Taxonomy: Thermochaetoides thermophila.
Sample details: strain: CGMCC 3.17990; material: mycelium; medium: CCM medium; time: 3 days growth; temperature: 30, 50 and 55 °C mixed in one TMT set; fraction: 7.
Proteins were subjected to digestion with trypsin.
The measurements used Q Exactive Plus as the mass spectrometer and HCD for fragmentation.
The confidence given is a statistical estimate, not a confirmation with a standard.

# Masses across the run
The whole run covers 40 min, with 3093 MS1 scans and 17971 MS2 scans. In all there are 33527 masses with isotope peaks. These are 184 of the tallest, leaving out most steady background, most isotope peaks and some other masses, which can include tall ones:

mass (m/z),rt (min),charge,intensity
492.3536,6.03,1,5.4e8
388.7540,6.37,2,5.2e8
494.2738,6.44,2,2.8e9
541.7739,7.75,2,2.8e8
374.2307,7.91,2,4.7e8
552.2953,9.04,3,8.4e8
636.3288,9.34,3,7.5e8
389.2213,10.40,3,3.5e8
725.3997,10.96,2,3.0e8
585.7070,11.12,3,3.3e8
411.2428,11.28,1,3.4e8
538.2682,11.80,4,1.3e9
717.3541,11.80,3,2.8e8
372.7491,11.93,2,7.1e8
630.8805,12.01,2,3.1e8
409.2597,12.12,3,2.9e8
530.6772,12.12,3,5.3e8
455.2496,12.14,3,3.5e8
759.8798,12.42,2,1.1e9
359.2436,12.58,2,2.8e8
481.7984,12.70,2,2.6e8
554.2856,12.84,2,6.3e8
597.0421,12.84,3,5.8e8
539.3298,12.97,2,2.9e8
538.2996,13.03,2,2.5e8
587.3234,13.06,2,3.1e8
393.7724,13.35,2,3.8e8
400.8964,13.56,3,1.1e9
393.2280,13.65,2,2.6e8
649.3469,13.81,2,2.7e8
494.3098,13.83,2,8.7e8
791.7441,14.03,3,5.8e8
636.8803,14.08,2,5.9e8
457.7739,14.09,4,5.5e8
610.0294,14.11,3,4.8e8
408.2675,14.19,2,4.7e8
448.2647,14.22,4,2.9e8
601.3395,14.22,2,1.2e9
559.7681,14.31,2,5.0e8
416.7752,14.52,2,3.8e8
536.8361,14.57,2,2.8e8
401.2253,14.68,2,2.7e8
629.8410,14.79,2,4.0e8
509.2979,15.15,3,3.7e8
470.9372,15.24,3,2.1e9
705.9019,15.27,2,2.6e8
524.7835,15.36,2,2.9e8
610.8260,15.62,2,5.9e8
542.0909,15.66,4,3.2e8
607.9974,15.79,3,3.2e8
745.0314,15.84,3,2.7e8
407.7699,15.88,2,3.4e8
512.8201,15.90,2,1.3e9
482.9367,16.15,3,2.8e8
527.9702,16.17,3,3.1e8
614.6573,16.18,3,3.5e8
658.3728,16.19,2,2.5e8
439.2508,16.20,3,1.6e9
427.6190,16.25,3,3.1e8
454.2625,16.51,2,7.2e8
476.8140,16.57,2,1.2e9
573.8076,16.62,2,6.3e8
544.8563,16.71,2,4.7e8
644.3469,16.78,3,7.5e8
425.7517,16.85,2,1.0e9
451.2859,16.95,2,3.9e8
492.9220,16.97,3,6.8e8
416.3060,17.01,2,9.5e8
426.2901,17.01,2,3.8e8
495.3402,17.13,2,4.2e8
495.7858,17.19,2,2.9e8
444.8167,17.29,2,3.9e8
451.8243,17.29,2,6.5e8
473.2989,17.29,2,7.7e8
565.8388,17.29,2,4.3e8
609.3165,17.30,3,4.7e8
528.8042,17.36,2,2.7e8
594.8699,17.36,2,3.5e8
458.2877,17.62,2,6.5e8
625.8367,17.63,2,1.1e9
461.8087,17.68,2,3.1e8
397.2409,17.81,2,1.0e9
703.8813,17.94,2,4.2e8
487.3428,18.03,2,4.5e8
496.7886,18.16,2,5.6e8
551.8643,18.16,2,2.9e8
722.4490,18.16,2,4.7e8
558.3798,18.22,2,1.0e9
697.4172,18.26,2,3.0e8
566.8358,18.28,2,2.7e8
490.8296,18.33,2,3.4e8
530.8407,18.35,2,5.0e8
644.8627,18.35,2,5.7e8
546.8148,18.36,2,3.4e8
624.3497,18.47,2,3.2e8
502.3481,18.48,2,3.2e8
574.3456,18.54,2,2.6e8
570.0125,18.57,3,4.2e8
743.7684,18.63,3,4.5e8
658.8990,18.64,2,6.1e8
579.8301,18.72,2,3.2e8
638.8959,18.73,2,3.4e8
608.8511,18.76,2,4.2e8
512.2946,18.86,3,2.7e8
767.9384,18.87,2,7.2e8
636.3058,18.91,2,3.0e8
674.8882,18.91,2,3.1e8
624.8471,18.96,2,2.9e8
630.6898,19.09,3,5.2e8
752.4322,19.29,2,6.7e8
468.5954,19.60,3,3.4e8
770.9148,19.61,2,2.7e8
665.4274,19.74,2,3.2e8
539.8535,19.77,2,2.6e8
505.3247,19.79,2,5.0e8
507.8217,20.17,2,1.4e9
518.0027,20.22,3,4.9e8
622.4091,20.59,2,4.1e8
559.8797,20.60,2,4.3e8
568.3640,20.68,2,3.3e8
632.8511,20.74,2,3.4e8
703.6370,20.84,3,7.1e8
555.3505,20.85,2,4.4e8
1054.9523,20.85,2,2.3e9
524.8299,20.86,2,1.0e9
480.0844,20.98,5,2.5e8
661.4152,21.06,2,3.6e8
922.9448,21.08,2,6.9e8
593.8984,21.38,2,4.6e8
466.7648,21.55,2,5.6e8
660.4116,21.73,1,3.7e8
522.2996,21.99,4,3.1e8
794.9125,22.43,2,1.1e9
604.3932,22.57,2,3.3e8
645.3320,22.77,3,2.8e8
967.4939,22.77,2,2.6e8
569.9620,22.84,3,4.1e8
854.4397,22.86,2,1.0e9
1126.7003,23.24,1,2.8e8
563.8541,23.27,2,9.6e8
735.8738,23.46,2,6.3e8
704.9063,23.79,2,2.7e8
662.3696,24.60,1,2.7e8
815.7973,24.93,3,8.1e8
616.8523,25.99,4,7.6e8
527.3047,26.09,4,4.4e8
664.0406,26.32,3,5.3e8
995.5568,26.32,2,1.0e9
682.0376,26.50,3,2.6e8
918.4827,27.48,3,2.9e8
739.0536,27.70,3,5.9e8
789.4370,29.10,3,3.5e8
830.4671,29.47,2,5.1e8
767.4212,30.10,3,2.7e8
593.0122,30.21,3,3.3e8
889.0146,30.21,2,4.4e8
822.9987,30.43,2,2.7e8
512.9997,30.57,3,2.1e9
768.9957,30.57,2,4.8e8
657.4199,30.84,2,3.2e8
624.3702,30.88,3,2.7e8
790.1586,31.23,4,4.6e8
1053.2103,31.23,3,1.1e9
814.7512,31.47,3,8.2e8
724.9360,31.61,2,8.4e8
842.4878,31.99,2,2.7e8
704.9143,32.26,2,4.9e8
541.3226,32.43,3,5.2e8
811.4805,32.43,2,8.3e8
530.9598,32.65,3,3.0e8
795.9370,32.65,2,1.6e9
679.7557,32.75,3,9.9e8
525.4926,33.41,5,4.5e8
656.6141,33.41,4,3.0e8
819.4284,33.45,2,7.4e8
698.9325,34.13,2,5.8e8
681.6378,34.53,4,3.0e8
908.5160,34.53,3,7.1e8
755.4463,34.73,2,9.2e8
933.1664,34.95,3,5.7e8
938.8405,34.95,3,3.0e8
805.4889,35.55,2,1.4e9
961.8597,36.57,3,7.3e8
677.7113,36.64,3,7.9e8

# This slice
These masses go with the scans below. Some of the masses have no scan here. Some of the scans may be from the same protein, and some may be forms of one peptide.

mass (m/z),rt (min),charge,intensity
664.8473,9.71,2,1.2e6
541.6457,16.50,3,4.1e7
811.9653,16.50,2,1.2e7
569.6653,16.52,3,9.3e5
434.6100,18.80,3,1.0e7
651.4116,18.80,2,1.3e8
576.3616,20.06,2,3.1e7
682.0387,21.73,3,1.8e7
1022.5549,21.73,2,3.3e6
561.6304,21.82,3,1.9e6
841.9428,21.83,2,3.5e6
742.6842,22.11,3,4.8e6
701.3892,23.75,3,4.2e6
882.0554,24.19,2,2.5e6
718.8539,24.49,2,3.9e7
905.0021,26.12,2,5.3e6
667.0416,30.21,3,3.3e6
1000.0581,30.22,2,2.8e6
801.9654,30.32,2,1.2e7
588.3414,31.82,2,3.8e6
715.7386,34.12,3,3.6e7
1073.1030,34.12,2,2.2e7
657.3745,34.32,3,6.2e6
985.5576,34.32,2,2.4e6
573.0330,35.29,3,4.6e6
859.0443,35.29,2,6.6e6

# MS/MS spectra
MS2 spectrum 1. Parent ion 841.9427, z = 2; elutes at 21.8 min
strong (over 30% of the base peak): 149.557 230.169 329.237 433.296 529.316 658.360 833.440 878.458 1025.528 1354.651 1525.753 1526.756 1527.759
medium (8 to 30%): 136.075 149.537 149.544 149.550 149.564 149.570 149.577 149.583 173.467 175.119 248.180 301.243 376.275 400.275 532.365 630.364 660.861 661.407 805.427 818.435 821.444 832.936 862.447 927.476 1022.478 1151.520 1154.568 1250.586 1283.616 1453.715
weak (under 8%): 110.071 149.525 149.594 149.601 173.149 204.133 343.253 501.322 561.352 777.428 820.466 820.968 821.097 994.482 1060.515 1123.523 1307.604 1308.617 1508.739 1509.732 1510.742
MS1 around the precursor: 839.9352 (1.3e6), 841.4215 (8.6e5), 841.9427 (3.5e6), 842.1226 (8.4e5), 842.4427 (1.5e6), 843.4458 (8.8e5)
Best match: [TMT6plex]-VAEEFGC[Carbamidomethyl]EVGK[TMT6plex]
Match confidence: 0.99
Explained peaks:
m/z 230.169: whole tag
m/z 301.243: a1
m/z 329.237: b1
m/z 376.275: y1
m/z 400.275: b2
m/z 433.296: y2
m/z 501.322: a3
m/z 529.316: b3
m/z 532.365: y3
m/z 630.364: a4
m/z 658.360: b4
m/z 661.407: y4
m/z 777.428: a5
m/z 805.427: b5
m/z 821.444: y5
m/z 832.936: p-H2O++
m/z 833.440: p-H2O++ 13C
m/z 862.447: b6
m/z 878.458: y6
m/z 994.482: a7
m/z 1022.478: b7
m/z 1025.528: y7
m/z 1123.523: a8
m/z 1151.520: b8
m/z 1154.568: y8
m/z 1250.586: b9
m/z 1283.616: y9
m/z 1307.604: b10
m/z 1308.617: b10 13C
m/z 1354.651: y10

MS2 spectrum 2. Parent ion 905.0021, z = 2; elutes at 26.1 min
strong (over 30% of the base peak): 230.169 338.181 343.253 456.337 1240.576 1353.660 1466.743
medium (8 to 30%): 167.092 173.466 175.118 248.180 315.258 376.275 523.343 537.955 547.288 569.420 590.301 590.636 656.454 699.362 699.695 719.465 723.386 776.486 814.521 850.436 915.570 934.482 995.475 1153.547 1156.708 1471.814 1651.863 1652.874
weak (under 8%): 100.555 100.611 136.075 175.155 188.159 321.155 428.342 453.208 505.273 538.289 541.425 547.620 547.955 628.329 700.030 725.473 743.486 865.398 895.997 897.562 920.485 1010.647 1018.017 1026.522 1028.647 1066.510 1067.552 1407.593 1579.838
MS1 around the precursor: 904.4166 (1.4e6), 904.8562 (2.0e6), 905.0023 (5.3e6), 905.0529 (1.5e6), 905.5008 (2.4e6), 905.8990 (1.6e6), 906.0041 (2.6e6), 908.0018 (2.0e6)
Best match: [TMT6plex]-IIISSATLQAEDYR
Match confidence: 0.99
Explained peaks:
m/z 136.075: imm. Y
m/z 175.118: y1
m/z 230.169: whole tag
m/z 315.258: a1
m/z 321.155: y2-NH3
m/z 338.181: y2
m/z 343.253: b1
m/z 428.342: a2
m/z 453.208: y3
m/z 456.337: b2
m/z 541.425: a3
m/z 569.420: b3
m/z 656.454: b4
m/z 725.473: b5-H2O
m/z 743.486: b5
m/z 814.521: b6
m/z 895.997: p-H2O++
m/z 897.562: b7-H2O
m/z 915.570: b7
m/z 995.475: y8
m/z 1010.647: b8-H2O
m/z 1028.647: b8
m/z 1066.510: y9
m/z 1153.547: y10
m/z 1156.708: b9
m/z 1240.576: y11
m/z 1353.660: y12
m/z 1466.743: y13
m/z 1471.814: b12

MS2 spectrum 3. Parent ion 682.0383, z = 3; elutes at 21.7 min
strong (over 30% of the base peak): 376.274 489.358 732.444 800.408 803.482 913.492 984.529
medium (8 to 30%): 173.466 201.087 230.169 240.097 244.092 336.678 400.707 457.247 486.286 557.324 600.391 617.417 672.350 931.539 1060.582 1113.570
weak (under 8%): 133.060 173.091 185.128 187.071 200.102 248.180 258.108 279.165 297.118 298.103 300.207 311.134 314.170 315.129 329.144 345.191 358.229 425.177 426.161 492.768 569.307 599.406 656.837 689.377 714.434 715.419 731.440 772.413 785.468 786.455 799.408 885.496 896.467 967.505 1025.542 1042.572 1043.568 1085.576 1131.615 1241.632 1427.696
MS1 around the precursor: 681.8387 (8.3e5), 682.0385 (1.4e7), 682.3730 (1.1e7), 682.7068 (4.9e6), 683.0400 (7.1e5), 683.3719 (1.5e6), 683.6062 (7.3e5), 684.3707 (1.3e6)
Best match: [TMT6plex]-QQADQLAEQADQLK[TMT6plex]
Match confidence: 0.99
Explained peaks:
m/z 173.091: int(AE-CO)
m/z 185.128: int(LA)
m/z 187.071: int(AD)
m/z 200.102: int(QA)
m/z 201.087: int(AE)
m/z 230.169: whole tag
m/z 240.097: int(EQ-H2O)
m/z 244.092: int(DQ)
m/z 258.108: int(EQ)
m/z 311.134: int(AEQ-H2O)
m/z 314.170: int(LAE)
m/z 315.129: int(QAD)
m/z 329.144: int(AEQ)
m/z 358.229: b1
m/z 376.274: y1
m/z 486.286: b2
m/z 489.358: y2
m/z 557.324: b3
m/z 599.406: y3-H2O
m/z 600.391: y3-NH3
m/z 617.417: y3
m/z 672.350: b4
m/z 714.434: y4-H2O
m/z 715.419: y4-NH3
m/z 732.444: y4
m/z 772.413: a5
m/z 785.468: y5-H2O
m/z 786.455: y5-NH3
m/z 800.408: b5
m/z 803.482: y5
m/z 885.496: a6
m/z 896.467: b6-NH3
m/z 913.492: b6
m/z 931.539: y6
m/z 967.505: b7-NH3
m/z 984.529: b7
m/z 1042.572: y7-H2O
m/z 1043.568: y7-H2O 13C
m/z 1060.582: y7
m/z 1085.576: a8
m/z 1113.570: b8
m/z 1131.615: y8
m/z 1241.632: b9
m/z 1427.696: b11

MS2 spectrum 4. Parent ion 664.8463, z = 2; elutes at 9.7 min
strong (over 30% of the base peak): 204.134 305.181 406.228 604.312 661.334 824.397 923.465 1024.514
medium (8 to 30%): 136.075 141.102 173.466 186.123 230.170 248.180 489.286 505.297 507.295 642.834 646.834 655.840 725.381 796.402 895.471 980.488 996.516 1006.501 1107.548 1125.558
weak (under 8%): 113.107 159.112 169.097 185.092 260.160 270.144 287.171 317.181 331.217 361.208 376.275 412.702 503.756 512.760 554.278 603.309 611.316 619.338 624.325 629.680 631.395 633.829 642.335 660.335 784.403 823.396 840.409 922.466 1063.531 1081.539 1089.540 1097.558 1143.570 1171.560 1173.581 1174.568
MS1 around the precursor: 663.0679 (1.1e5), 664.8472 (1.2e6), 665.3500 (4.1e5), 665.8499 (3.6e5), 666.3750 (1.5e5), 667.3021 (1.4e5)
Best match: none found

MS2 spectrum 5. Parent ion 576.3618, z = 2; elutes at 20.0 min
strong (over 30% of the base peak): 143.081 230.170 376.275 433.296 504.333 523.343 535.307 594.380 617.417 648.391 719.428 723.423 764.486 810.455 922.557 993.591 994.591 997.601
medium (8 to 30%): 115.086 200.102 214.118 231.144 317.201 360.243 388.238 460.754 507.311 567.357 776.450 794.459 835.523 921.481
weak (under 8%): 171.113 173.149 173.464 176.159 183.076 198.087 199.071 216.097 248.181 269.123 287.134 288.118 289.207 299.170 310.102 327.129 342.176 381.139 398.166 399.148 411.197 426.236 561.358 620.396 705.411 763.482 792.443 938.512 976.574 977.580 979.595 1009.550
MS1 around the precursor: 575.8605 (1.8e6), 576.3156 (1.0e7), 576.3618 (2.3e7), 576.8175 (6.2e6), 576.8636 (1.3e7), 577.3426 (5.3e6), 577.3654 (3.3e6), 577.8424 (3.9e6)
Best match: [TMT6plex]-SAFLAGK[TMT6plex]
Match confidence: 0.99
Explained peaks:
m/z 230.170: whole tag
m/z 289.207: a1
m/z 317.201: b1
m/z 360.243: a2
m/z 376.275: y1
m/z 388.238: b2
m/z 433.296: y2
m/z 504.333: y3
m/z 507.311: a3
m/z 535.307: b3
m/z 567.357: p-H2O++
m/z 617.417: y4
m/z 620.396: a4
m/z 648.391: b4
m/z 719.428: b5
m/z 764.486: y5
m/z 776.450: b6
m/z 835.523: y6

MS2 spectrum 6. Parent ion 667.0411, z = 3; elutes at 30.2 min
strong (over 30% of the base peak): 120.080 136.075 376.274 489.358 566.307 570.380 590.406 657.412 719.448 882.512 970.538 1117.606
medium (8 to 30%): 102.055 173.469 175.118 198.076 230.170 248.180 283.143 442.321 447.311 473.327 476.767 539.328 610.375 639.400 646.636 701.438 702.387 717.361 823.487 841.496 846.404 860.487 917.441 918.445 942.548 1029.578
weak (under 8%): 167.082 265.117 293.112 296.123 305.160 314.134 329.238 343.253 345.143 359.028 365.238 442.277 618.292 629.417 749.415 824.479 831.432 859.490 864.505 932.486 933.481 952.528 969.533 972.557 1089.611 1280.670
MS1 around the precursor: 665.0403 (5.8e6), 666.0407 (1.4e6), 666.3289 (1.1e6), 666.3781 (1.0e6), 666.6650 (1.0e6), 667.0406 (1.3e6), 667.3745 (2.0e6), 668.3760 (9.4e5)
Best match: [TMT6plex]-VLQSPSEFYETLK[TMT6plex]
Match confidence: 0.99
Explained peaks:
m/z 102.055: imm. E
m/z 120.080: imm. F
m/z 136.075: imm. Y
m/z 230.170: whole tag
m/z 265.117: int(YE-CO)
m/z 293.112: int(YE)
m/z 296.123: int(PSE-H2O)
m/z 314.134: int(PSE)
m/z 329.238: b1
m/z 376.274: y1
m/z 442.321: b2
m/z 489.358: y2
m/z 570.380: b3
m/z 590.406: y3
m/z 629.417: a4
m/z 639.400: b4-H2O
m/z 657.412: b4
m/z 701.438: y4-H2O
m/z 719.448: y4
m/z 823.487: b6-H2O
m/z 841.496: b6
m/z 864.505: y5-H2O
m/z 882.512: y5
m/z 942.548: a7
m/z 952.528: b7-H2O
m/z 970.538: b7
m/z 1029.578: y6
m/z 1089.611: a8
m/z 1117.606: b8
m/z 1280.670: b9

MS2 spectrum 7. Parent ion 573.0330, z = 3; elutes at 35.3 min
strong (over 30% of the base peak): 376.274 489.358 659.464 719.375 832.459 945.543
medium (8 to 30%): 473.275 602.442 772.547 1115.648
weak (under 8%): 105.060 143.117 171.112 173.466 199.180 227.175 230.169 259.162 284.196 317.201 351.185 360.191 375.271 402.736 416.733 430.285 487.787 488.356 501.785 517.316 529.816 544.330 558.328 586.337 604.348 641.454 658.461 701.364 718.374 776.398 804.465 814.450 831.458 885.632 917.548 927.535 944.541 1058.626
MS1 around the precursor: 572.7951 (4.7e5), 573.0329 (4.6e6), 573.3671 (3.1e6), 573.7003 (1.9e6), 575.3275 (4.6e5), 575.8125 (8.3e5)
Best match: [TMT6plex]-SISSDILLGLLK[TMT6plex]
Match confidence: 0.99
Explained peaks:
m/z 143.117: int(LG-CO)
m/z 171.112: int(LG)
m/z 199.180: int(IL-CO)
m/z 227.175: int(IL)
m/z 230.169: whole tag
m/z 284.196: int(LLG)
m/z 317.201: b1
m/z 376.274: y1
m/z 430.285: b2
m/z 489.358: y2
m/z 517.316: b3
m/z 586.337: b4-H2O
m/z 602.442: y3
m/z 604.348: b4
m/z 641.454: y4-H2O
m/z 659.464: y4
m/z 701.364: b5-H2O
m/z 719.375: b5
m/z 772.547: y5
m/z 804.465: a6
m/z 814.450: b6-H2O
m/z 832.459: b6
m/z 885.632: y6
m/z 917.548: a7
m/z 927.535: b7-H2O
m/z 945.543: b7
m/z 1058.626: b8
m/z 1115.648: b9

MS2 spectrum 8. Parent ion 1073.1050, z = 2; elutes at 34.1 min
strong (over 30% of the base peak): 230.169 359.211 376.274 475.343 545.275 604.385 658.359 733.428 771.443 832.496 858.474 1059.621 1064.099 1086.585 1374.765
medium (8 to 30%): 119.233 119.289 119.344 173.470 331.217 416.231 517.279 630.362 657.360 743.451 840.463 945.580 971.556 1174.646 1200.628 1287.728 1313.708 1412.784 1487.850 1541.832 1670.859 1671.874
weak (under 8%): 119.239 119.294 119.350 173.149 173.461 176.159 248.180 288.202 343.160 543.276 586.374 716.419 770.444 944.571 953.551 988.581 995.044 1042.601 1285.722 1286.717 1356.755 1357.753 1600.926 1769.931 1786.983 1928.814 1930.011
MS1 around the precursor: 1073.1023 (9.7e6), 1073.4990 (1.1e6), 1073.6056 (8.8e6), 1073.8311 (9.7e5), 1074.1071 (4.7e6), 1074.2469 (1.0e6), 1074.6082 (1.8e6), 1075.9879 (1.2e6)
Best match: [TMT6plex]-EGELISLDNLVEEVK[TMT6plex]
Match confidence: 0.99
Explained peaks:
m/z 230.169: whole tag
m/z 331.217: a1
m/z 343.160: int(LDN)
m/z 359.211: b1
m/z 376.274: y1
m/z 416.231: b2
m/z 475.343: y2
m/z 517.279: a3
m/z 545.275: b3
m/z 586.374: y3-H2O
m/z 604.385: y3
m/z 630.362: a4
m/z 658.359: b4
m/z 733.428: y4
m/z 743.451: a5
m/z 771.443: b5
m/z 832.496: y5
m/z 840.463: b6-H2O
m/z 858.474: b6
m/z 945.580: y6
m/z 953.551: b7-H2O
m/z 971.556: b7
m/z 1042.601: y7-NH3
m/z 1059.621: y7
m/z 1064.099: p-H2O++
m/z 1086.585: b8
m/z 1174.646: y8
m/z 1200.628: b9
m/z 1285.722: a10
m/z 1286.717: a10 13C
m/z 1287.728: y9
m/z 1313.708: b10
m/z 1356.755: y10-H2O
m/z 1357.753: y10-H2O 13C
m/z 1374.765: y10
m/z 1412.784: b11
m/z 1487.850: y11
m/z 1541.832: b12
m/z 1600.926: y12
m/z 1670.859: b13
m/z 1671.874: b13 13C
m/z 1769.931: b14
m/z 1786.983: y14

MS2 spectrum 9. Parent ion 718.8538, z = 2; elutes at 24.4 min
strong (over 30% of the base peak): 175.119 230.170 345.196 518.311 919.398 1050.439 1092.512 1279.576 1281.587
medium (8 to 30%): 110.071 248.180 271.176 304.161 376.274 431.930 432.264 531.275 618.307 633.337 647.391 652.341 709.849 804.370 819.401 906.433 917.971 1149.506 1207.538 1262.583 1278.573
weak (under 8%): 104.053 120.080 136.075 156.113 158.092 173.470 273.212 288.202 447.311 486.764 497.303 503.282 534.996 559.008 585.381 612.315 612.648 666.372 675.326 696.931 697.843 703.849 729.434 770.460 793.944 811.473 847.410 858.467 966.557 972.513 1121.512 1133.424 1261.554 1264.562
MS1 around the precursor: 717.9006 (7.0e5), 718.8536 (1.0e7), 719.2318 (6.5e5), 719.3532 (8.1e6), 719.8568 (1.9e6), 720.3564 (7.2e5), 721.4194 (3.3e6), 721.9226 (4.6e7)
Best match: [TMT6plex]-DWSGEDMVLR
Match confidence: 0.99
Explained peaks:
m/z 104.053: imm. M
m/z 158.092: y1-NH3
m/z 175.119: y1
m/z 230.170: whole tag
m/z 271.176: y2-NH3
m/z 288.202: y2
m/z 345.196: b1
m/z 503.282: a2
m/z 518.311: y4
m/z 531.275: b2
m/z 618.307: b3
m/z 633.337: y5
m/z 675.326: b4
m/z 709.849: p-H2O++
m/z 804.370: b5
m/z 819.401: y7
m/z 906.433: y8
m/z 919.398: b6
m/z 1050.439: b7
m/z 1092.512: y9
m/z 1121.512: a8
m/z 1149.506: b8
m/z 1262.583: b9

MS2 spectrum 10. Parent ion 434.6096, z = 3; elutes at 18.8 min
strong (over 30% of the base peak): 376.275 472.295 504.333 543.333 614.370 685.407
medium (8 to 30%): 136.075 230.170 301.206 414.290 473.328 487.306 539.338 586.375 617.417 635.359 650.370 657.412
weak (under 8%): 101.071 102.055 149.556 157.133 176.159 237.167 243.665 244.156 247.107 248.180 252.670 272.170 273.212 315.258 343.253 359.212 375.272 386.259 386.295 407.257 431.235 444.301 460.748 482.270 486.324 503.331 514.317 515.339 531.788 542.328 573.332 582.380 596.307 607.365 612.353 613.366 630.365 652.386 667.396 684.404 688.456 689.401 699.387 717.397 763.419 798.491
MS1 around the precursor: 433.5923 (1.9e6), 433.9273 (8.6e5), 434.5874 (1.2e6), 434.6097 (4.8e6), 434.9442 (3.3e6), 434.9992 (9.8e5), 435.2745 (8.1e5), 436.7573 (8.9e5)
Best match: [TMT6plex]-AIEAAIQK[TMT6plex]
Match confidence: 0.99
Explained peaks:
m/z 101.071: imm. Q
m/z 102.055: imm. E
m/z 230.170: whole tag
m/z 244.156: y2-NH3++
m/z 252.670: y2++
m/z 273.212: a1
m/z 301.206: b1
m/z 376.275: y1
m/z 386.295: a2
m/z 414.290: b2
m/z 486.324: y2-H2O
m/z 487.306: y2-NH3
m/z 504.333: y2
m/z 515.339: a3
m/z 543.333: b3
m/z 586.375: a4
m/z 614.370: b4
m/z 617.417: y3
m/z 657.412: a5
m/z 667.396: b5-H2O
m/z 685.407: b5
m/z 688.456: y4
m/z 798.491: b6

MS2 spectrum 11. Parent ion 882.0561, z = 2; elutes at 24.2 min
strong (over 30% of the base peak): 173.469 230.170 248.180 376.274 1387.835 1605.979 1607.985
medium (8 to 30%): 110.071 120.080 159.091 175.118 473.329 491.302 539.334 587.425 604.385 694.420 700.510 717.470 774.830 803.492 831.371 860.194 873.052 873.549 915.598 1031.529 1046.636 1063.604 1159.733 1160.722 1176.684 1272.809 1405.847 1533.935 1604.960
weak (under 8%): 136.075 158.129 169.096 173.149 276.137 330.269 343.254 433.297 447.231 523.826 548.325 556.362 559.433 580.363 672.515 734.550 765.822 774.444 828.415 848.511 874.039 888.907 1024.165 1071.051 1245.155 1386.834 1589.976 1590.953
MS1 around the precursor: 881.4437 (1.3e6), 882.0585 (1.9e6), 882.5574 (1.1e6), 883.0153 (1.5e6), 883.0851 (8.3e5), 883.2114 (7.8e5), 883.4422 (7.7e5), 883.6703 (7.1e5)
Best match: [TMT6plex]-K[TMT6plex]LSQMILDK[TMT6plex]
Match confidence: 0.99
Explained peaks:
m/z 230.170: whole tag
m/z 376.274: y1
m/z 491.302: y2
m/z 523.826: b5++
m/z 559.433: a1
m/z 580.363: b6++
m/z 587.425: b1
m/z 604.385: y3
m/z 672.515: a2
m/z 694.420: b8++
m/z 700.510: b2
m/z 717.470: y4
m/z 848.511: y5
m/z 873.052: p-H2O++
m/z 873.549: p-NH3++
m/z 915.598: b4
m/z 1046.636: b5
m/z 1063.604: y7
m/z 1159.733: b6
m/z 1176.684: y8
m/z 1272.809: b7
m/z 1387.835: b8

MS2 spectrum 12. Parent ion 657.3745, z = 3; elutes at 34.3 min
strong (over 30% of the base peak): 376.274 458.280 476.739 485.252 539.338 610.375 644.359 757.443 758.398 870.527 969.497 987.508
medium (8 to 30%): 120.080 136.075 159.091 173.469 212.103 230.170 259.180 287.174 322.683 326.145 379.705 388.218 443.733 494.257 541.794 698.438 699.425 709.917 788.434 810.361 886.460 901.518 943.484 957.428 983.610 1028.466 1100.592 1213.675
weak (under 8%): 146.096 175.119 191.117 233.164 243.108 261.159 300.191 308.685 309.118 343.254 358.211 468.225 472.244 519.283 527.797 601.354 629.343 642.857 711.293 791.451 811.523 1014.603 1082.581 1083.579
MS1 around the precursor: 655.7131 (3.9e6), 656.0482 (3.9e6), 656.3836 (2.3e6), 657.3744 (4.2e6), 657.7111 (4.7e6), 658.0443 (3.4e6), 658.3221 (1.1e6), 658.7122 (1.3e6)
Best match: [TMT6plex]-DLWNQTLLFAYK[TMT6plex]
Match confidence: 0.98
Explained peaks:
m/z 120.080: imm. F
m/z 136.075: imm. Y
m/z 159.091: imm. W
m/z 230.170: whole tag
m/z 233.164: int(LF-CO)
m/z 243.108: int(NQ)
m/z 261.159: int(LF)
m/z 376.274: y1
m/z 458.280: b2
m/z 539.338: y2
m/z 610.375: y3
m/z 644.359: b3
m/z 757.443: y4
m/z 758.398: b4
m/z 870.527: y5
m/z 886.460: b5
m/z 969.497: b6-H2O
m/z 983.610: y6
m/z 987.508: b6
m/z 1082.581: b7-H2O
m/z 1083.579: b7-H2O 13C
m/z 1100.592: b7
m/z 1213.675: b8

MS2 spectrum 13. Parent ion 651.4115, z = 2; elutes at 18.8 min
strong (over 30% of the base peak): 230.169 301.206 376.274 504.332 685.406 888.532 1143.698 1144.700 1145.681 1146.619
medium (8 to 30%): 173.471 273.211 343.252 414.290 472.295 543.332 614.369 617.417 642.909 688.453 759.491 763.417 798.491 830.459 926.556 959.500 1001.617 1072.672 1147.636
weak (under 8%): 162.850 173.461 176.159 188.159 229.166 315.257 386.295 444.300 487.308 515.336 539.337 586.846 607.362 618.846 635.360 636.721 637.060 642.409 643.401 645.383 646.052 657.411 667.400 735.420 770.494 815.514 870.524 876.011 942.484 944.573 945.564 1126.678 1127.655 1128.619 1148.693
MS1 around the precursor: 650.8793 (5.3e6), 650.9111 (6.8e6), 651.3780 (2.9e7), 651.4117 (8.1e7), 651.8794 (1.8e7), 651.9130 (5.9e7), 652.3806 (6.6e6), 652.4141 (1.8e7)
The same neutral mass as scan 10, in a different charge state and at about the same time. Recurring here: that scan's b3, b4, b5, b6, y1, y2, y3 and y4.
Best match: [TMT6plex]-AIEAAIQK[TMT6plex]
Match confidence: 0.99
Explained peaks:
m/z 230.169: whole tag
m/z 273.211: a1
m/z 301.206: b1
m/z 376.274: y1
m/z 386.295: a2
m/z 414.290: b2
m/z 487.308: y2-NH3
m/z 504.332: y2
m/z 515.336: a3
m/z 543.332: b3
m/z 614.369: b4
m/z 617.417: y3
m/z 642.409: p-H2O++
m/z 657.411: a5
m/z 667.400: b5-H2O
m/z 685.406: b5
m/z 688.453: y4
m/z 759.491: y5
m/z 770.494: a6
m/z 798.491: b6
m/z 870.524: y6-H2O
m/z 888.532: y6
m/z 926.556: b7
m/z 1001.617: y7

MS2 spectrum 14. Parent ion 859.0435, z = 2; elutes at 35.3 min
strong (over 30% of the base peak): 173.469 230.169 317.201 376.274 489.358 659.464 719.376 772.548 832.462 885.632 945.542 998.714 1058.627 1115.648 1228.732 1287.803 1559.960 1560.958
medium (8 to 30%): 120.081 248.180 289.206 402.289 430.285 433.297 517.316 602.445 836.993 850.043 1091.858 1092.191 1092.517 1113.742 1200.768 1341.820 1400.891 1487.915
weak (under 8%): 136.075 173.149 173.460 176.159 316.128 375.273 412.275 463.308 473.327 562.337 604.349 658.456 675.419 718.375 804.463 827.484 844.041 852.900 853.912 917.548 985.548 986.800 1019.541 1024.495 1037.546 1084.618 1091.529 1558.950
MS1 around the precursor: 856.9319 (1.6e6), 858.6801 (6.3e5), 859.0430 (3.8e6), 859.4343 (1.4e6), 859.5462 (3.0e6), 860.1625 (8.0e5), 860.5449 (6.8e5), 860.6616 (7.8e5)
Same neutral mass as scan 7, at another charge and at about the same time. Recurring here: scan 7's b8, b9, y1, y2, y3, y4, y5 and y6.
Best match: [TMT6plex]-SISSDILLGLLK[TMT6plex]
Match confidence: 0.99
Explained peaks:
m/z 230.169: whole tag
m/z 289.206: a1
m/z 317.201: b1
m/z 376.274: y1
m/z 402.289: a2
m/z 412.275: b2-H2O
m/z 430.285: b2
m/z 489.358: y2
m/z 517.316: b3
m/z 602.445: y3
m/z 604.349: b4
m/z 659.464: y4
m/z 719.376: b5
m/z 772.548: y5
m/z 804.463: a6
m/z 832.462: b6
m/z 850.043: p-H2O++
m/z 885.632: y6
m/z 917.548: a7
m/z 945.542: b7
m/z 998.714: y7
m/z 1058.627: b8
m/z 1113.742: y8
m/z 1115.648: b9
m/z 1200.768: y9
m/z 1228.732: b10
m/z 1287.803: y10
m/z 1341.820: b11
m/z 1400.891: y11

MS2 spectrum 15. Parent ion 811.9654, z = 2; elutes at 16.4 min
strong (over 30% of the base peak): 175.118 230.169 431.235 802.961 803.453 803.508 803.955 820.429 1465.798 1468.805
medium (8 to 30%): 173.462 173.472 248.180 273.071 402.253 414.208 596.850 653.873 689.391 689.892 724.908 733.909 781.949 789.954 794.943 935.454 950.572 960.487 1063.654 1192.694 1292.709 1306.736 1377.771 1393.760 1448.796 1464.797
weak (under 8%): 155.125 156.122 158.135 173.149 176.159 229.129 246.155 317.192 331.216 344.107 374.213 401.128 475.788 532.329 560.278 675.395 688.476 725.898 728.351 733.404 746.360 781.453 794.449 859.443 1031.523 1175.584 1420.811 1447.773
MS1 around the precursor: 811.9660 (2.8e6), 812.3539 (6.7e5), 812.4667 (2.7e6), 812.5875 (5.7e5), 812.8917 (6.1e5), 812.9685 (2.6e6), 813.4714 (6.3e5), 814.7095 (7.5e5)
Best match: [TMT6plex]-TK[TMT6plex]DFIENAAR
Match confidence: 0.99
Explained peaks:
m/z 175.118: y1
m/z 229.129: y2-NH3
m/z 230.169: whole tag
m/z 246.155: y2
m/z 317.192: y3
m/z 331.216: b1
m/z 414.208: y4-NH3
m/z 431.235: y4
m/z 532.329: b5++
m/z 560.278: y5
m/z 596.850: b6++
m/z 653.873: b7++
m/z 688.476: b2
m/z 689.391: b8++
m/z 689.892: b8++ 13C
m/z 724.908: b9++
m/z 802.961: p-H2O++
m/z 803.453: p-NH3++
m/z 803.955: p-NH3++ 13C
m/z 820.429: y7
m/z 935.454: y8
m/z 950.572: b4
m/z 1063.654: b5
m/z 1192.694: b6
m/z 1292.709: y9
m/z 1306.736: b7
m/z 1377.771: b8

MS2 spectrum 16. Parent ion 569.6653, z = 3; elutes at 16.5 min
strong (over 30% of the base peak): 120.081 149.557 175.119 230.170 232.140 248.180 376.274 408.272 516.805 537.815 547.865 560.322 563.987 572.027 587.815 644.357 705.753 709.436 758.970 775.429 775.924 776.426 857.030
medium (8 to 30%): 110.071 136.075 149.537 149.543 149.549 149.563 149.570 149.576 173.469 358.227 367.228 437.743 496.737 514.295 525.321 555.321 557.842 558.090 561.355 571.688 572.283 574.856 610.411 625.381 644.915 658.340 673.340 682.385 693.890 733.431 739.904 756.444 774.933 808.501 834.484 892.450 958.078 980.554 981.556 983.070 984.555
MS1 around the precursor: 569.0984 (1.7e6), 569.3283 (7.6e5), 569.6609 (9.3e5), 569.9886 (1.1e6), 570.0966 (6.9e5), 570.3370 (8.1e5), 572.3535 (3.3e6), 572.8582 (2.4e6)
Best match: [TMT6plex]-K[TMT6plex]LDAYVTPEGR
Match confidence: 0.99
Explained peaks:
m/z 136.075: imm. Y
m/z 175.119: y1
m/z 230.170: whole tag
m/z 232.140: y2
m/z 408.272: b3++
m/z 516.805: b5-NH3++
m/z 525.321: b5++
m/z 563.987: p-NH3+++
m/z 574.856: b6++
m/z 625.381: b7++
m/z 892.450: y8

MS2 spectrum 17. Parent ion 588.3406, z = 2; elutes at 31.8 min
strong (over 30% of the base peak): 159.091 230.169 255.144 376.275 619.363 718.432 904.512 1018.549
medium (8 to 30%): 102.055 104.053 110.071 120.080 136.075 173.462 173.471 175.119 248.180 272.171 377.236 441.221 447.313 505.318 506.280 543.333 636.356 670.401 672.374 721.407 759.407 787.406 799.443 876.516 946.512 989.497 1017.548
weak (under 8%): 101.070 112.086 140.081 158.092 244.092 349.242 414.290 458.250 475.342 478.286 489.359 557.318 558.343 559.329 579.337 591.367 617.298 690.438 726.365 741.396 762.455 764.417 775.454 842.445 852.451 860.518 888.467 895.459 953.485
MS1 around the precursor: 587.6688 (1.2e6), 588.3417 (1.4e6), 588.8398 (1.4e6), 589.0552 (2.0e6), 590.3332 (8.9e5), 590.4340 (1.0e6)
Best match: [TMT6plex]-FELVWPR
Match confidence: 0.99
Explained peaks:
m/z 102.055: imm. E
m/z 112.086: imm. R-NH3
m/z 120.080: imm. F
m/z 158.092: y1-NH3
m/z 159.091: imm. W
m/z 175.119: y1
m/z 230.169: whole tag
m/z 255.144: y2-NH3
m/z 272.171: y2
m/z 349.242: a1
m/z 377.236: b1
m/z 441.221: y3-NH3
m/z 458.250: y3
m/z 478.286: a2
m/z 506.280: b2
m/z 557.318: y4
m/z 579.337: p-H2O++
m/z 591.367: a3
m/z 619.363: b3
m/z 670.401: y5
m/z 690.438: a4
m/z 718.432: b4
m/z 799.443: y6
m/z 876.516: a5
m/z 904.512: b5
Likely interfering peptide: [TMT6plex]-ALEESTELIDQMQMEK[TMT6plex] (4+), giving y1 376.275, b2 414.290, y2 505.318, b3 543.333, y3 636.356, b4 672.374, b5 759.407, y4 764.417, y5 895.459, b7 989.497

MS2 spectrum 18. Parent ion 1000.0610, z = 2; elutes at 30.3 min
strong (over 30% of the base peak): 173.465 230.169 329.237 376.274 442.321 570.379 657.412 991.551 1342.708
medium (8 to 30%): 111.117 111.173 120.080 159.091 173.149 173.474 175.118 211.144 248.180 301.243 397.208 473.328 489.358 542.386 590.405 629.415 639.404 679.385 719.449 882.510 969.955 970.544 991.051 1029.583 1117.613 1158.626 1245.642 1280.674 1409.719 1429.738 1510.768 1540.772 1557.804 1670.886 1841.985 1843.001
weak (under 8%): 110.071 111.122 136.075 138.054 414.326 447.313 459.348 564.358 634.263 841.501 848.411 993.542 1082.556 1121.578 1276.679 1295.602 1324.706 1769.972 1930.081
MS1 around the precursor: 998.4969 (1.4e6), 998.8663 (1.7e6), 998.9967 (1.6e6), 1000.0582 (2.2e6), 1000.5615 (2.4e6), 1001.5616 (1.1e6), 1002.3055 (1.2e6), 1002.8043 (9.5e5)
Same neutral mass as scan 6, at another charge and at about the same time. The peaks in common include scan 6's b8, b9, y1, y2, y3, y4, y5 and y6.
Best match: [TMT6plex]-VLQSPSEFYETLK[TMT6plex]
Match confidence: 0.99
Explained peaks:
m/z 120.080: imm. F
m/z 136.075: imm. Y
m/z 230.169: whole tag
m/z 301.243: a1
m/z 329.237: b1
m/z 376.274: y1
m/z 414.326: a2
m/z 442.321: b2
m/z 489.358: y2
m/z 542.386: a3
m/z 570.379: b3
m/z 590.405: y3
m/z 629.415: a4
m/z 639.404: b4-H2O
m/z 657.412: b4
m/z 719.449: y4
m/z 841.501: b6
m/z 882.510: y5
m/z 970.544: b7
m/z 991.051: p-H2O++
m/z 991.551: p-NH3++
m/z 1029.583: y6
m/z 1117.613: b8
m/z 1158.626: y7
m/z 1245.642: y8
m/z 1280.674: b9
m/z 1324.706: y9-H2O
m/z 1342.708: y9
m/z 1409.719: b10
m/z 1429.738: y10
m/z 1510.768: b11
m/z 1540.772: y11-NH3
m/z 1557.804: y11
m/z 1670.886: y12

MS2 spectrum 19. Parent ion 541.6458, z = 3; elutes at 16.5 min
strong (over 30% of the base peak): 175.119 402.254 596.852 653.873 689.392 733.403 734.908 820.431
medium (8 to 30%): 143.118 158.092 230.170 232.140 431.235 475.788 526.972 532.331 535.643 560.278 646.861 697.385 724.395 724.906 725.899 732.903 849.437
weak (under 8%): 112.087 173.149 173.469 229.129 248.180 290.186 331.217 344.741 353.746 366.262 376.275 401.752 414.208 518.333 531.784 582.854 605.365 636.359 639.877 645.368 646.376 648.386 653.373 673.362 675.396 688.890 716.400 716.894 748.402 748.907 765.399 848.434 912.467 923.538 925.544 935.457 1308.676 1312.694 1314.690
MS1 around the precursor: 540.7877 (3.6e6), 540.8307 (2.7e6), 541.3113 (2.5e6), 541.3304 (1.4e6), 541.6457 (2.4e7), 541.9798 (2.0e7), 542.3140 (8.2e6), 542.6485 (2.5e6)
The same neutral mass as scan 15, at another charge and at about the same time. Recurring here: scan 15's b7++, b8++, b9++, y1, y4, y5, y7 and y8.
Best match: [TMT6plex]-TK[TMT6plex]DFIENAAR
Match confidence: 0.99
Explained peaks:
m/z 112.087: imm. R-NH3
m/z 158.092: y1-NH3
m/z 175.119: y1
m/z 229.129: y2-NH3
m/z 230.170: whole tag
m/z 331.217: b1
m/z 344.741: b2++
m/z 402.254: b3++
m/z 414.208: y4-NH3
m/z 431.235: y4
m/z 475.788: b4++
m/z 532.331: b5++
m/z 535.643: p-H2O+++
m/z 560.278: y5
m/z 596.852: b6++
m/z 646.861: y9++
m/z 653.873: b7++
m/z 673.362: y6
m/z 689.392: b8++
m/z 716.400: b9-NH3++
m/z 724.906: b9++
m/z 820.431: y7
m/z 935.457: y8

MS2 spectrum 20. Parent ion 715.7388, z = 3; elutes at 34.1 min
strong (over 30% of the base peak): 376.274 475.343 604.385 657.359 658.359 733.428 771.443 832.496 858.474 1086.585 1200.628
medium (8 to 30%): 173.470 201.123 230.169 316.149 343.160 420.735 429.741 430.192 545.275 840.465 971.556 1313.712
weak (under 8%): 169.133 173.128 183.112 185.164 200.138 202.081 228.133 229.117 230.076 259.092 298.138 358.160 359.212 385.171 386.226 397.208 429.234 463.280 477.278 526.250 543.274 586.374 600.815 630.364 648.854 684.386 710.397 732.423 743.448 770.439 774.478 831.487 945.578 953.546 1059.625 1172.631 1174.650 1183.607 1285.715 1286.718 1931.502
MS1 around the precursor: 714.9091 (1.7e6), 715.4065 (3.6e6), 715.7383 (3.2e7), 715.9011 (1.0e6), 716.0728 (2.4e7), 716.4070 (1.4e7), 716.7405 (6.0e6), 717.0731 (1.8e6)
The same neutral mass as scan 8, at another charge and at about the same time. Recurring here: that scan's y1, y2, y3, y4, y5, y6, y7 and y8.
Best match: [TMT6plex]-EGELISLDNLVEEVK[TMT6plex]
Match confidence: 0.99
Explained peaks:
m/z 173.128: int(IS-CO)
m/z 183.112: int(IS-H2O)
m/z 200.138: int(NL-CO)
m/z 201.123: int(IS)
m/z 202.081: int(DN-CO)
m/z 228.133: int(NL)
m/z 229.117: int(LD)
m/z 230.076: int(DN)
m/z 230.169: whole tag
m/z 259.092: int(EE)
m/z 298.138: int(SLD-H2O)
m/z 316.149: int(SLD)
m/z 343.160: int(LDN)
m/z 358.160: int(VEE)
m/z 359.212: b1
m/z 376.274: y1
m/z 429.234: int(ISLD)
m/z 430.192: int(SLDN)
m/z 475.343: y2
m/z 545.275: b3
m/z 586.374: y3-H2O
m/z 604.385: y3
m/z 630.364: a4
m/z 658.359: b4
m/z 733.428: y4
m/z 743.448: a5
m/z 771.443: b5
m/z 832.496: y5
m/z 840.465: b6-H2O
m/z 858.474: b6
m/z 945.578: y6
m/z 953.546: b7-H2O
m/z 971.556: b7
m/z 1059.625: y7
m/z 1086.585: b8
m/z 1172.631: a9
m/z 1174.650: y8
m/z 1183.607: b9-NH3
m/z 1200.628: b9
m/z 1285.715: a10
m/z 1286.718: a10 13C
m/z 1313.712: b10

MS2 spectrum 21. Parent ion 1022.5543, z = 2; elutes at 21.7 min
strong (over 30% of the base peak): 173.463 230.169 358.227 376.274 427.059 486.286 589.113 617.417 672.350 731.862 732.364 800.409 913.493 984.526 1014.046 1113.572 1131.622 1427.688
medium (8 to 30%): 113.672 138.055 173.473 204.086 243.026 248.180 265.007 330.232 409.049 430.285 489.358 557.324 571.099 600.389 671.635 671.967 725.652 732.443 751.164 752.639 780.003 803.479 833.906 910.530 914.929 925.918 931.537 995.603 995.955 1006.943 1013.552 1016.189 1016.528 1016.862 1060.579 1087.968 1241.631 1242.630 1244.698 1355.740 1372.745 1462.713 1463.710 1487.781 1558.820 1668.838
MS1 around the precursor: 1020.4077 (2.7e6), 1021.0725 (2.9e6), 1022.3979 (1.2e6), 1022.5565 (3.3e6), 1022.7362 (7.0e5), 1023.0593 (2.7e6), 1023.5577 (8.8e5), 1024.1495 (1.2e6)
The same neutral mass as scan 3, in a different charge state and at about the same time. The peaks in common include that scan's y1, y2, y3, y4, y5, y6, y7 and y8.
Best match: [TMT6plex]-QQADQLAEQADQLK[TMT6plex]
Match confidence: 0.99
Explained peaks:
m/z 230.169: whole tag
m/z 330.232: a1
m/z 358.227: b1
m/z 376.274: y1
m/z 486.286: b2
m/z 489.358: y2
m/z 557.324: b3
m/z 600.389: y3-NH3
m/z 617.417: y3
m/z 672.350: b4
m/z 732.443: y4
m/z 800.409: b5
m/z 803.479: y5
m/z 913.493: b6
m/z 931.537: y6
m/z 984.526: b7
m/z 1013.552: p-H2O++
m/z 1014.046: p-NH3++
m/z 1060.579: y7
m/z 1113.572: b8
m/z 1131.622: y8
m/z 1241.631: b9
m/z 1242.630: b9 13C
m/z 1244.698: y9
m/z 1355.740: y10-NH3
m/z 1372.745: y10
m/z 1427.688: b11
m/z 1487.781: y11
m/z 1558.820: y12
m/z 1668.838: b13

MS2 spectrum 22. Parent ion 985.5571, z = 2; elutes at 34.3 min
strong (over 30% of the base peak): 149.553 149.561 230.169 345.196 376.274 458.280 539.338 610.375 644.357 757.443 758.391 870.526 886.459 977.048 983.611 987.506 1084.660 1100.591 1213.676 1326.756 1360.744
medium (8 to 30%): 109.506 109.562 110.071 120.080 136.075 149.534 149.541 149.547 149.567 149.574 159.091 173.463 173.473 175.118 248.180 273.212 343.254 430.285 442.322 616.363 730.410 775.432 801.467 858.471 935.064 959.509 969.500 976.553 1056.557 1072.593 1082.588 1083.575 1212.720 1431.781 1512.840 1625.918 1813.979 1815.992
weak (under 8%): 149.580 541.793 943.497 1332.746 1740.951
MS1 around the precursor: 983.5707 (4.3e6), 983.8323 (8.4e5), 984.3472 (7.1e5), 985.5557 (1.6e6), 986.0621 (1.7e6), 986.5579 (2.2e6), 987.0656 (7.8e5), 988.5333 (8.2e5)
The same neutral mass as scan 12, at another charge and at about the same time. Recurring here: scan 12's b7, b8, y1, y2, y3, y4, y5 and y6.
Best match: [TMT6plex]-DLWNQTLLFAYK[TMT6plex]
Match confidence: 0.99
Explained peaks:
m/z 120.080: imm. F
m/z 136.075: imm. Y
m/z 159.091: imm. W
m/z 230.169: whole tag
m/z 345.196: b1
m/z 376.274: y1
m/z 430.285: a2
m/z 458.280: b2
m/z 539.338: y2
m/z 610.375: y3
m/z 616.363: a3
m/z 644.357: b3
m/z 757.443: y4
m/z 858.471: a5
m/z 870.526: y5
m/z 886.459: b5
m/z 959.509: a6
m/z 969.500: b6-H2O
m/z 976.553: p-H2O++
m/z 977.048: p-NH3++
m/z 983.611: y6
m/z 987.506: b6
m/z 1072.593: a7
m/z 1082.588: b7-H2O
m/z 1084.660: y7
m/z 1100.591: b7
m/z 1212.720: y8
m/z 1213.676: b8
m/z 1326.756: y9
m/z 1332.746: a9
m/z 1360.744: b9
m/z 1431.781: b10
m/z 1512.840: y10
m/z 1625.918: y11

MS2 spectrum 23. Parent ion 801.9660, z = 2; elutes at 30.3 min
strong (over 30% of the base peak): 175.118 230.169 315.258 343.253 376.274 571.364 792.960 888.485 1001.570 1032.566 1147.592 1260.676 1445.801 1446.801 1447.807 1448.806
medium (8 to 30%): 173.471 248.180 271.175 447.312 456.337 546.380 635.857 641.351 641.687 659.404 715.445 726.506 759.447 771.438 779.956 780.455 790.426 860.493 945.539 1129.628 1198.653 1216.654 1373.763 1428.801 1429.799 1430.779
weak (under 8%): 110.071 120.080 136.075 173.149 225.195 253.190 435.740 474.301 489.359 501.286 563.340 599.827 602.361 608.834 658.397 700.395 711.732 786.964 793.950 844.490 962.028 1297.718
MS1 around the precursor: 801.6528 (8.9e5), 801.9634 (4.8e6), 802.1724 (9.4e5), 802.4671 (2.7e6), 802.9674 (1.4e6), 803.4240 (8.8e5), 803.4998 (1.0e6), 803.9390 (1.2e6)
Best match: [TMT6plex]-LIN[Deamidated]STEIQSVLR
Match confidence: 0.99
Explained peaks:
m/z 175.118: y1
m/z 230.169: whole tag
m/z 271.175: y2-NH3
m/z 315.258: a1
m/z 343.253: b1
m/z 456.337: b2
m/z 474.301: y4
m/z 571.364: b3
m/z 602.361: y5
m/z 658.397: b4
m/z 715.445: y6
m/z 759.447: b5
m/z 792.960: p-H2O++
m/z 844.490: y7
m/z 860.493: a6
m/z 888.485: b6
m/z 945.539: y8
m/z 1001.570: b7
m/z 1032.566: y9
m/z 1129.628: b8
m/z 1147.592: y10
m/z 1198.653: b9-H2O
m/z 1216.654: b9
m/z 1260.676: y11
m/z 1297.718: b10-H2O
m/z 1428.801: b11
m/z 1429.799: b11 13C

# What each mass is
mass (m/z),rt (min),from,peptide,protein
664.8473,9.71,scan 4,unlabelled,-
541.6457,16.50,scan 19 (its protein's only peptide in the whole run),[TMT6plex]-TK[TMT6plex]DFIENAAR,Uncharacterized protein (G0S647) (rests on one peptide)
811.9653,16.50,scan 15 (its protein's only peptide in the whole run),[TMT6plex]-TK[TMT6plex]DFIENAAR,Uncharacterized protein (G0S647) (rests on one peptide)
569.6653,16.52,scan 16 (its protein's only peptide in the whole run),[TMT6plex]-K[TMT6plex]LDAYVTPEGR,histidine kinase (G0RZF2) (rests on one peptide)
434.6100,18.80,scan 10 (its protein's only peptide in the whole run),[TMT6plex]-AIEAAIQK[TMT6plex],Glutamine synthetase (G0RZQ2) (rests on one peptide)
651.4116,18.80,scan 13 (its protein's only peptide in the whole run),[TMT6plex]-AIEAAIQK[TMT6plex],Glutamine synthetase (G0RZQ2) (rests on one peptide)
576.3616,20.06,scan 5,[TMT6plex]-SAFLAGK[TMT6plex],Defective in cullin neddylation protein (G0SFU8)
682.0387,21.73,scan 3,[TMT6plex]-QQADQLAEQADQLK[TMT6plex],"Histidine--tRNA ligase, mitochondrial (G0SCM8)"
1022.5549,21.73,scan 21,[TMT6plex]-QQADQLAEQADQLK[TMT6plex],"Histidine--tRNA ligase, mitochondrial (G0SCM8)"
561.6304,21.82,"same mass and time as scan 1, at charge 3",[TMT6plex]-VAEEFGC[Carbamidomethyl]EVGK[TMT6plex],RNA helicase (G0RZD6)
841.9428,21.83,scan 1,[TMT6plex]-VAEEFGC[Carbamidomethyl]EVGK[TMT6plex],RNA helicase (G0RZD6)
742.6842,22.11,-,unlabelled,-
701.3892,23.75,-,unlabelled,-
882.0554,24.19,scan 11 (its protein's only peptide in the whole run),[TMT6plex]-K[TMT6plex]LSQMILDK[TMT6plex],PCI domain-containing protein (G0RY95) (rests on one peptide)
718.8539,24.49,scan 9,[TMT6plex]-DWSGEDMVLR,"Histidine--tRNA ligase, mitochondrial (G0SCM8)"
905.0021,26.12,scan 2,[TMT6plex]-IIISSATLQAEDYR,RNA helicase (G0RZD6)
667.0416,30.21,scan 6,[TMT6plex]-VLQSPSEFYETLK[TMT6plex],CDP-diacylglycerol--glycerol-3-phosphate 3-phosphatidyltransferase (G0S776)
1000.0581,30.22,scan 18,[TMT6plex]-VLQSPSEFYETLK[TMT6plex],CDP-diacylglycerol--glycerol-3-phosphate 3-phosphatidyltransferase (G0S776)
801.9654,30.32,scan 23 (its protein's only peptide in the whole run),[TMT6plex]-LIN[Deamidated]STEIQSVLR,60S ribosomal protein L4-like protein (G0SFC3) (rests on one peptide)
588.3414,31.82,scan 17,[TMT6plex]-FELVWPR,CDP-diacylglycerol--glycerol-3-phosphate 3-phosphatidyltransferase (G0S776)
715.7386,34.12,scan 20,[TMT6plex]-EGELISLDNLVEEVK[TMT6plex],"Histidine--tRNA ligase, mitochondrial (G0SCM8)"
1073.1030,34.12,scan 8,[TMT6plex]-EGELISLDNLVEEVK[TMT6plex],"Histidine--tRNA ligase, mitochondrial (G0SCM8)"
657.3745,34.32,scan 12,[TMT6plex]-DLWNQTLLFAYK[TMT6plex],Defective in cullin neddylation protein (G0SFU8)
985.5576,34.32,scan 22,[TMT6plex]-DLWNQTLLFAYK[TMT6plex],Defective in cullin neddylation protein (G0SFU8)
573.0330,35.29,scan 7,[TMT6plex]-SISSDILLGLLK[TMT6plex],RNA helicase (G0RZD6)
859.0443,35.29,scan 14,[TMT6plex]-SISSDILLGLLK[TMT6plex],RNA helicase (G0RZD6)

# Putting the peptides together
- Scans 1, 2, 7 and 14: 3 peptides of RNA helicase (CTHT_0002590, G0RZD6, Chaetomium thermophilum). These scans cover residues 87-97, 148-159 and 170-183 of its 672 residues.
- Scans 3, 8, 9, 20 and 21: 3 peptides of Histidine--tRNA ligase, mitochondrial (CTHT_0057790, G0SCM8, Chaetomium thermophilum). These scans cover residues 18-27, 470-484 and 491-504 of its 520 residues.
- Scans 5, 12 and 22: 2 peptides of Defective in cullin neddylation protein (CTHT_0072200, G0SFU8, Chaetomium thermophilum). These scans cover residues 147-153 and 236-247 of its 289 residues.
- Scans 6, 17 and 18: 2 peptides of CDP-diacylglycerol--glycerol-3-phosphate 3-phosphatidyltransferase (CTHT_0027700, G0S776, Chaetomium thermophilum). These scans cover residues 25-37 and 204-210 of its 480 residues.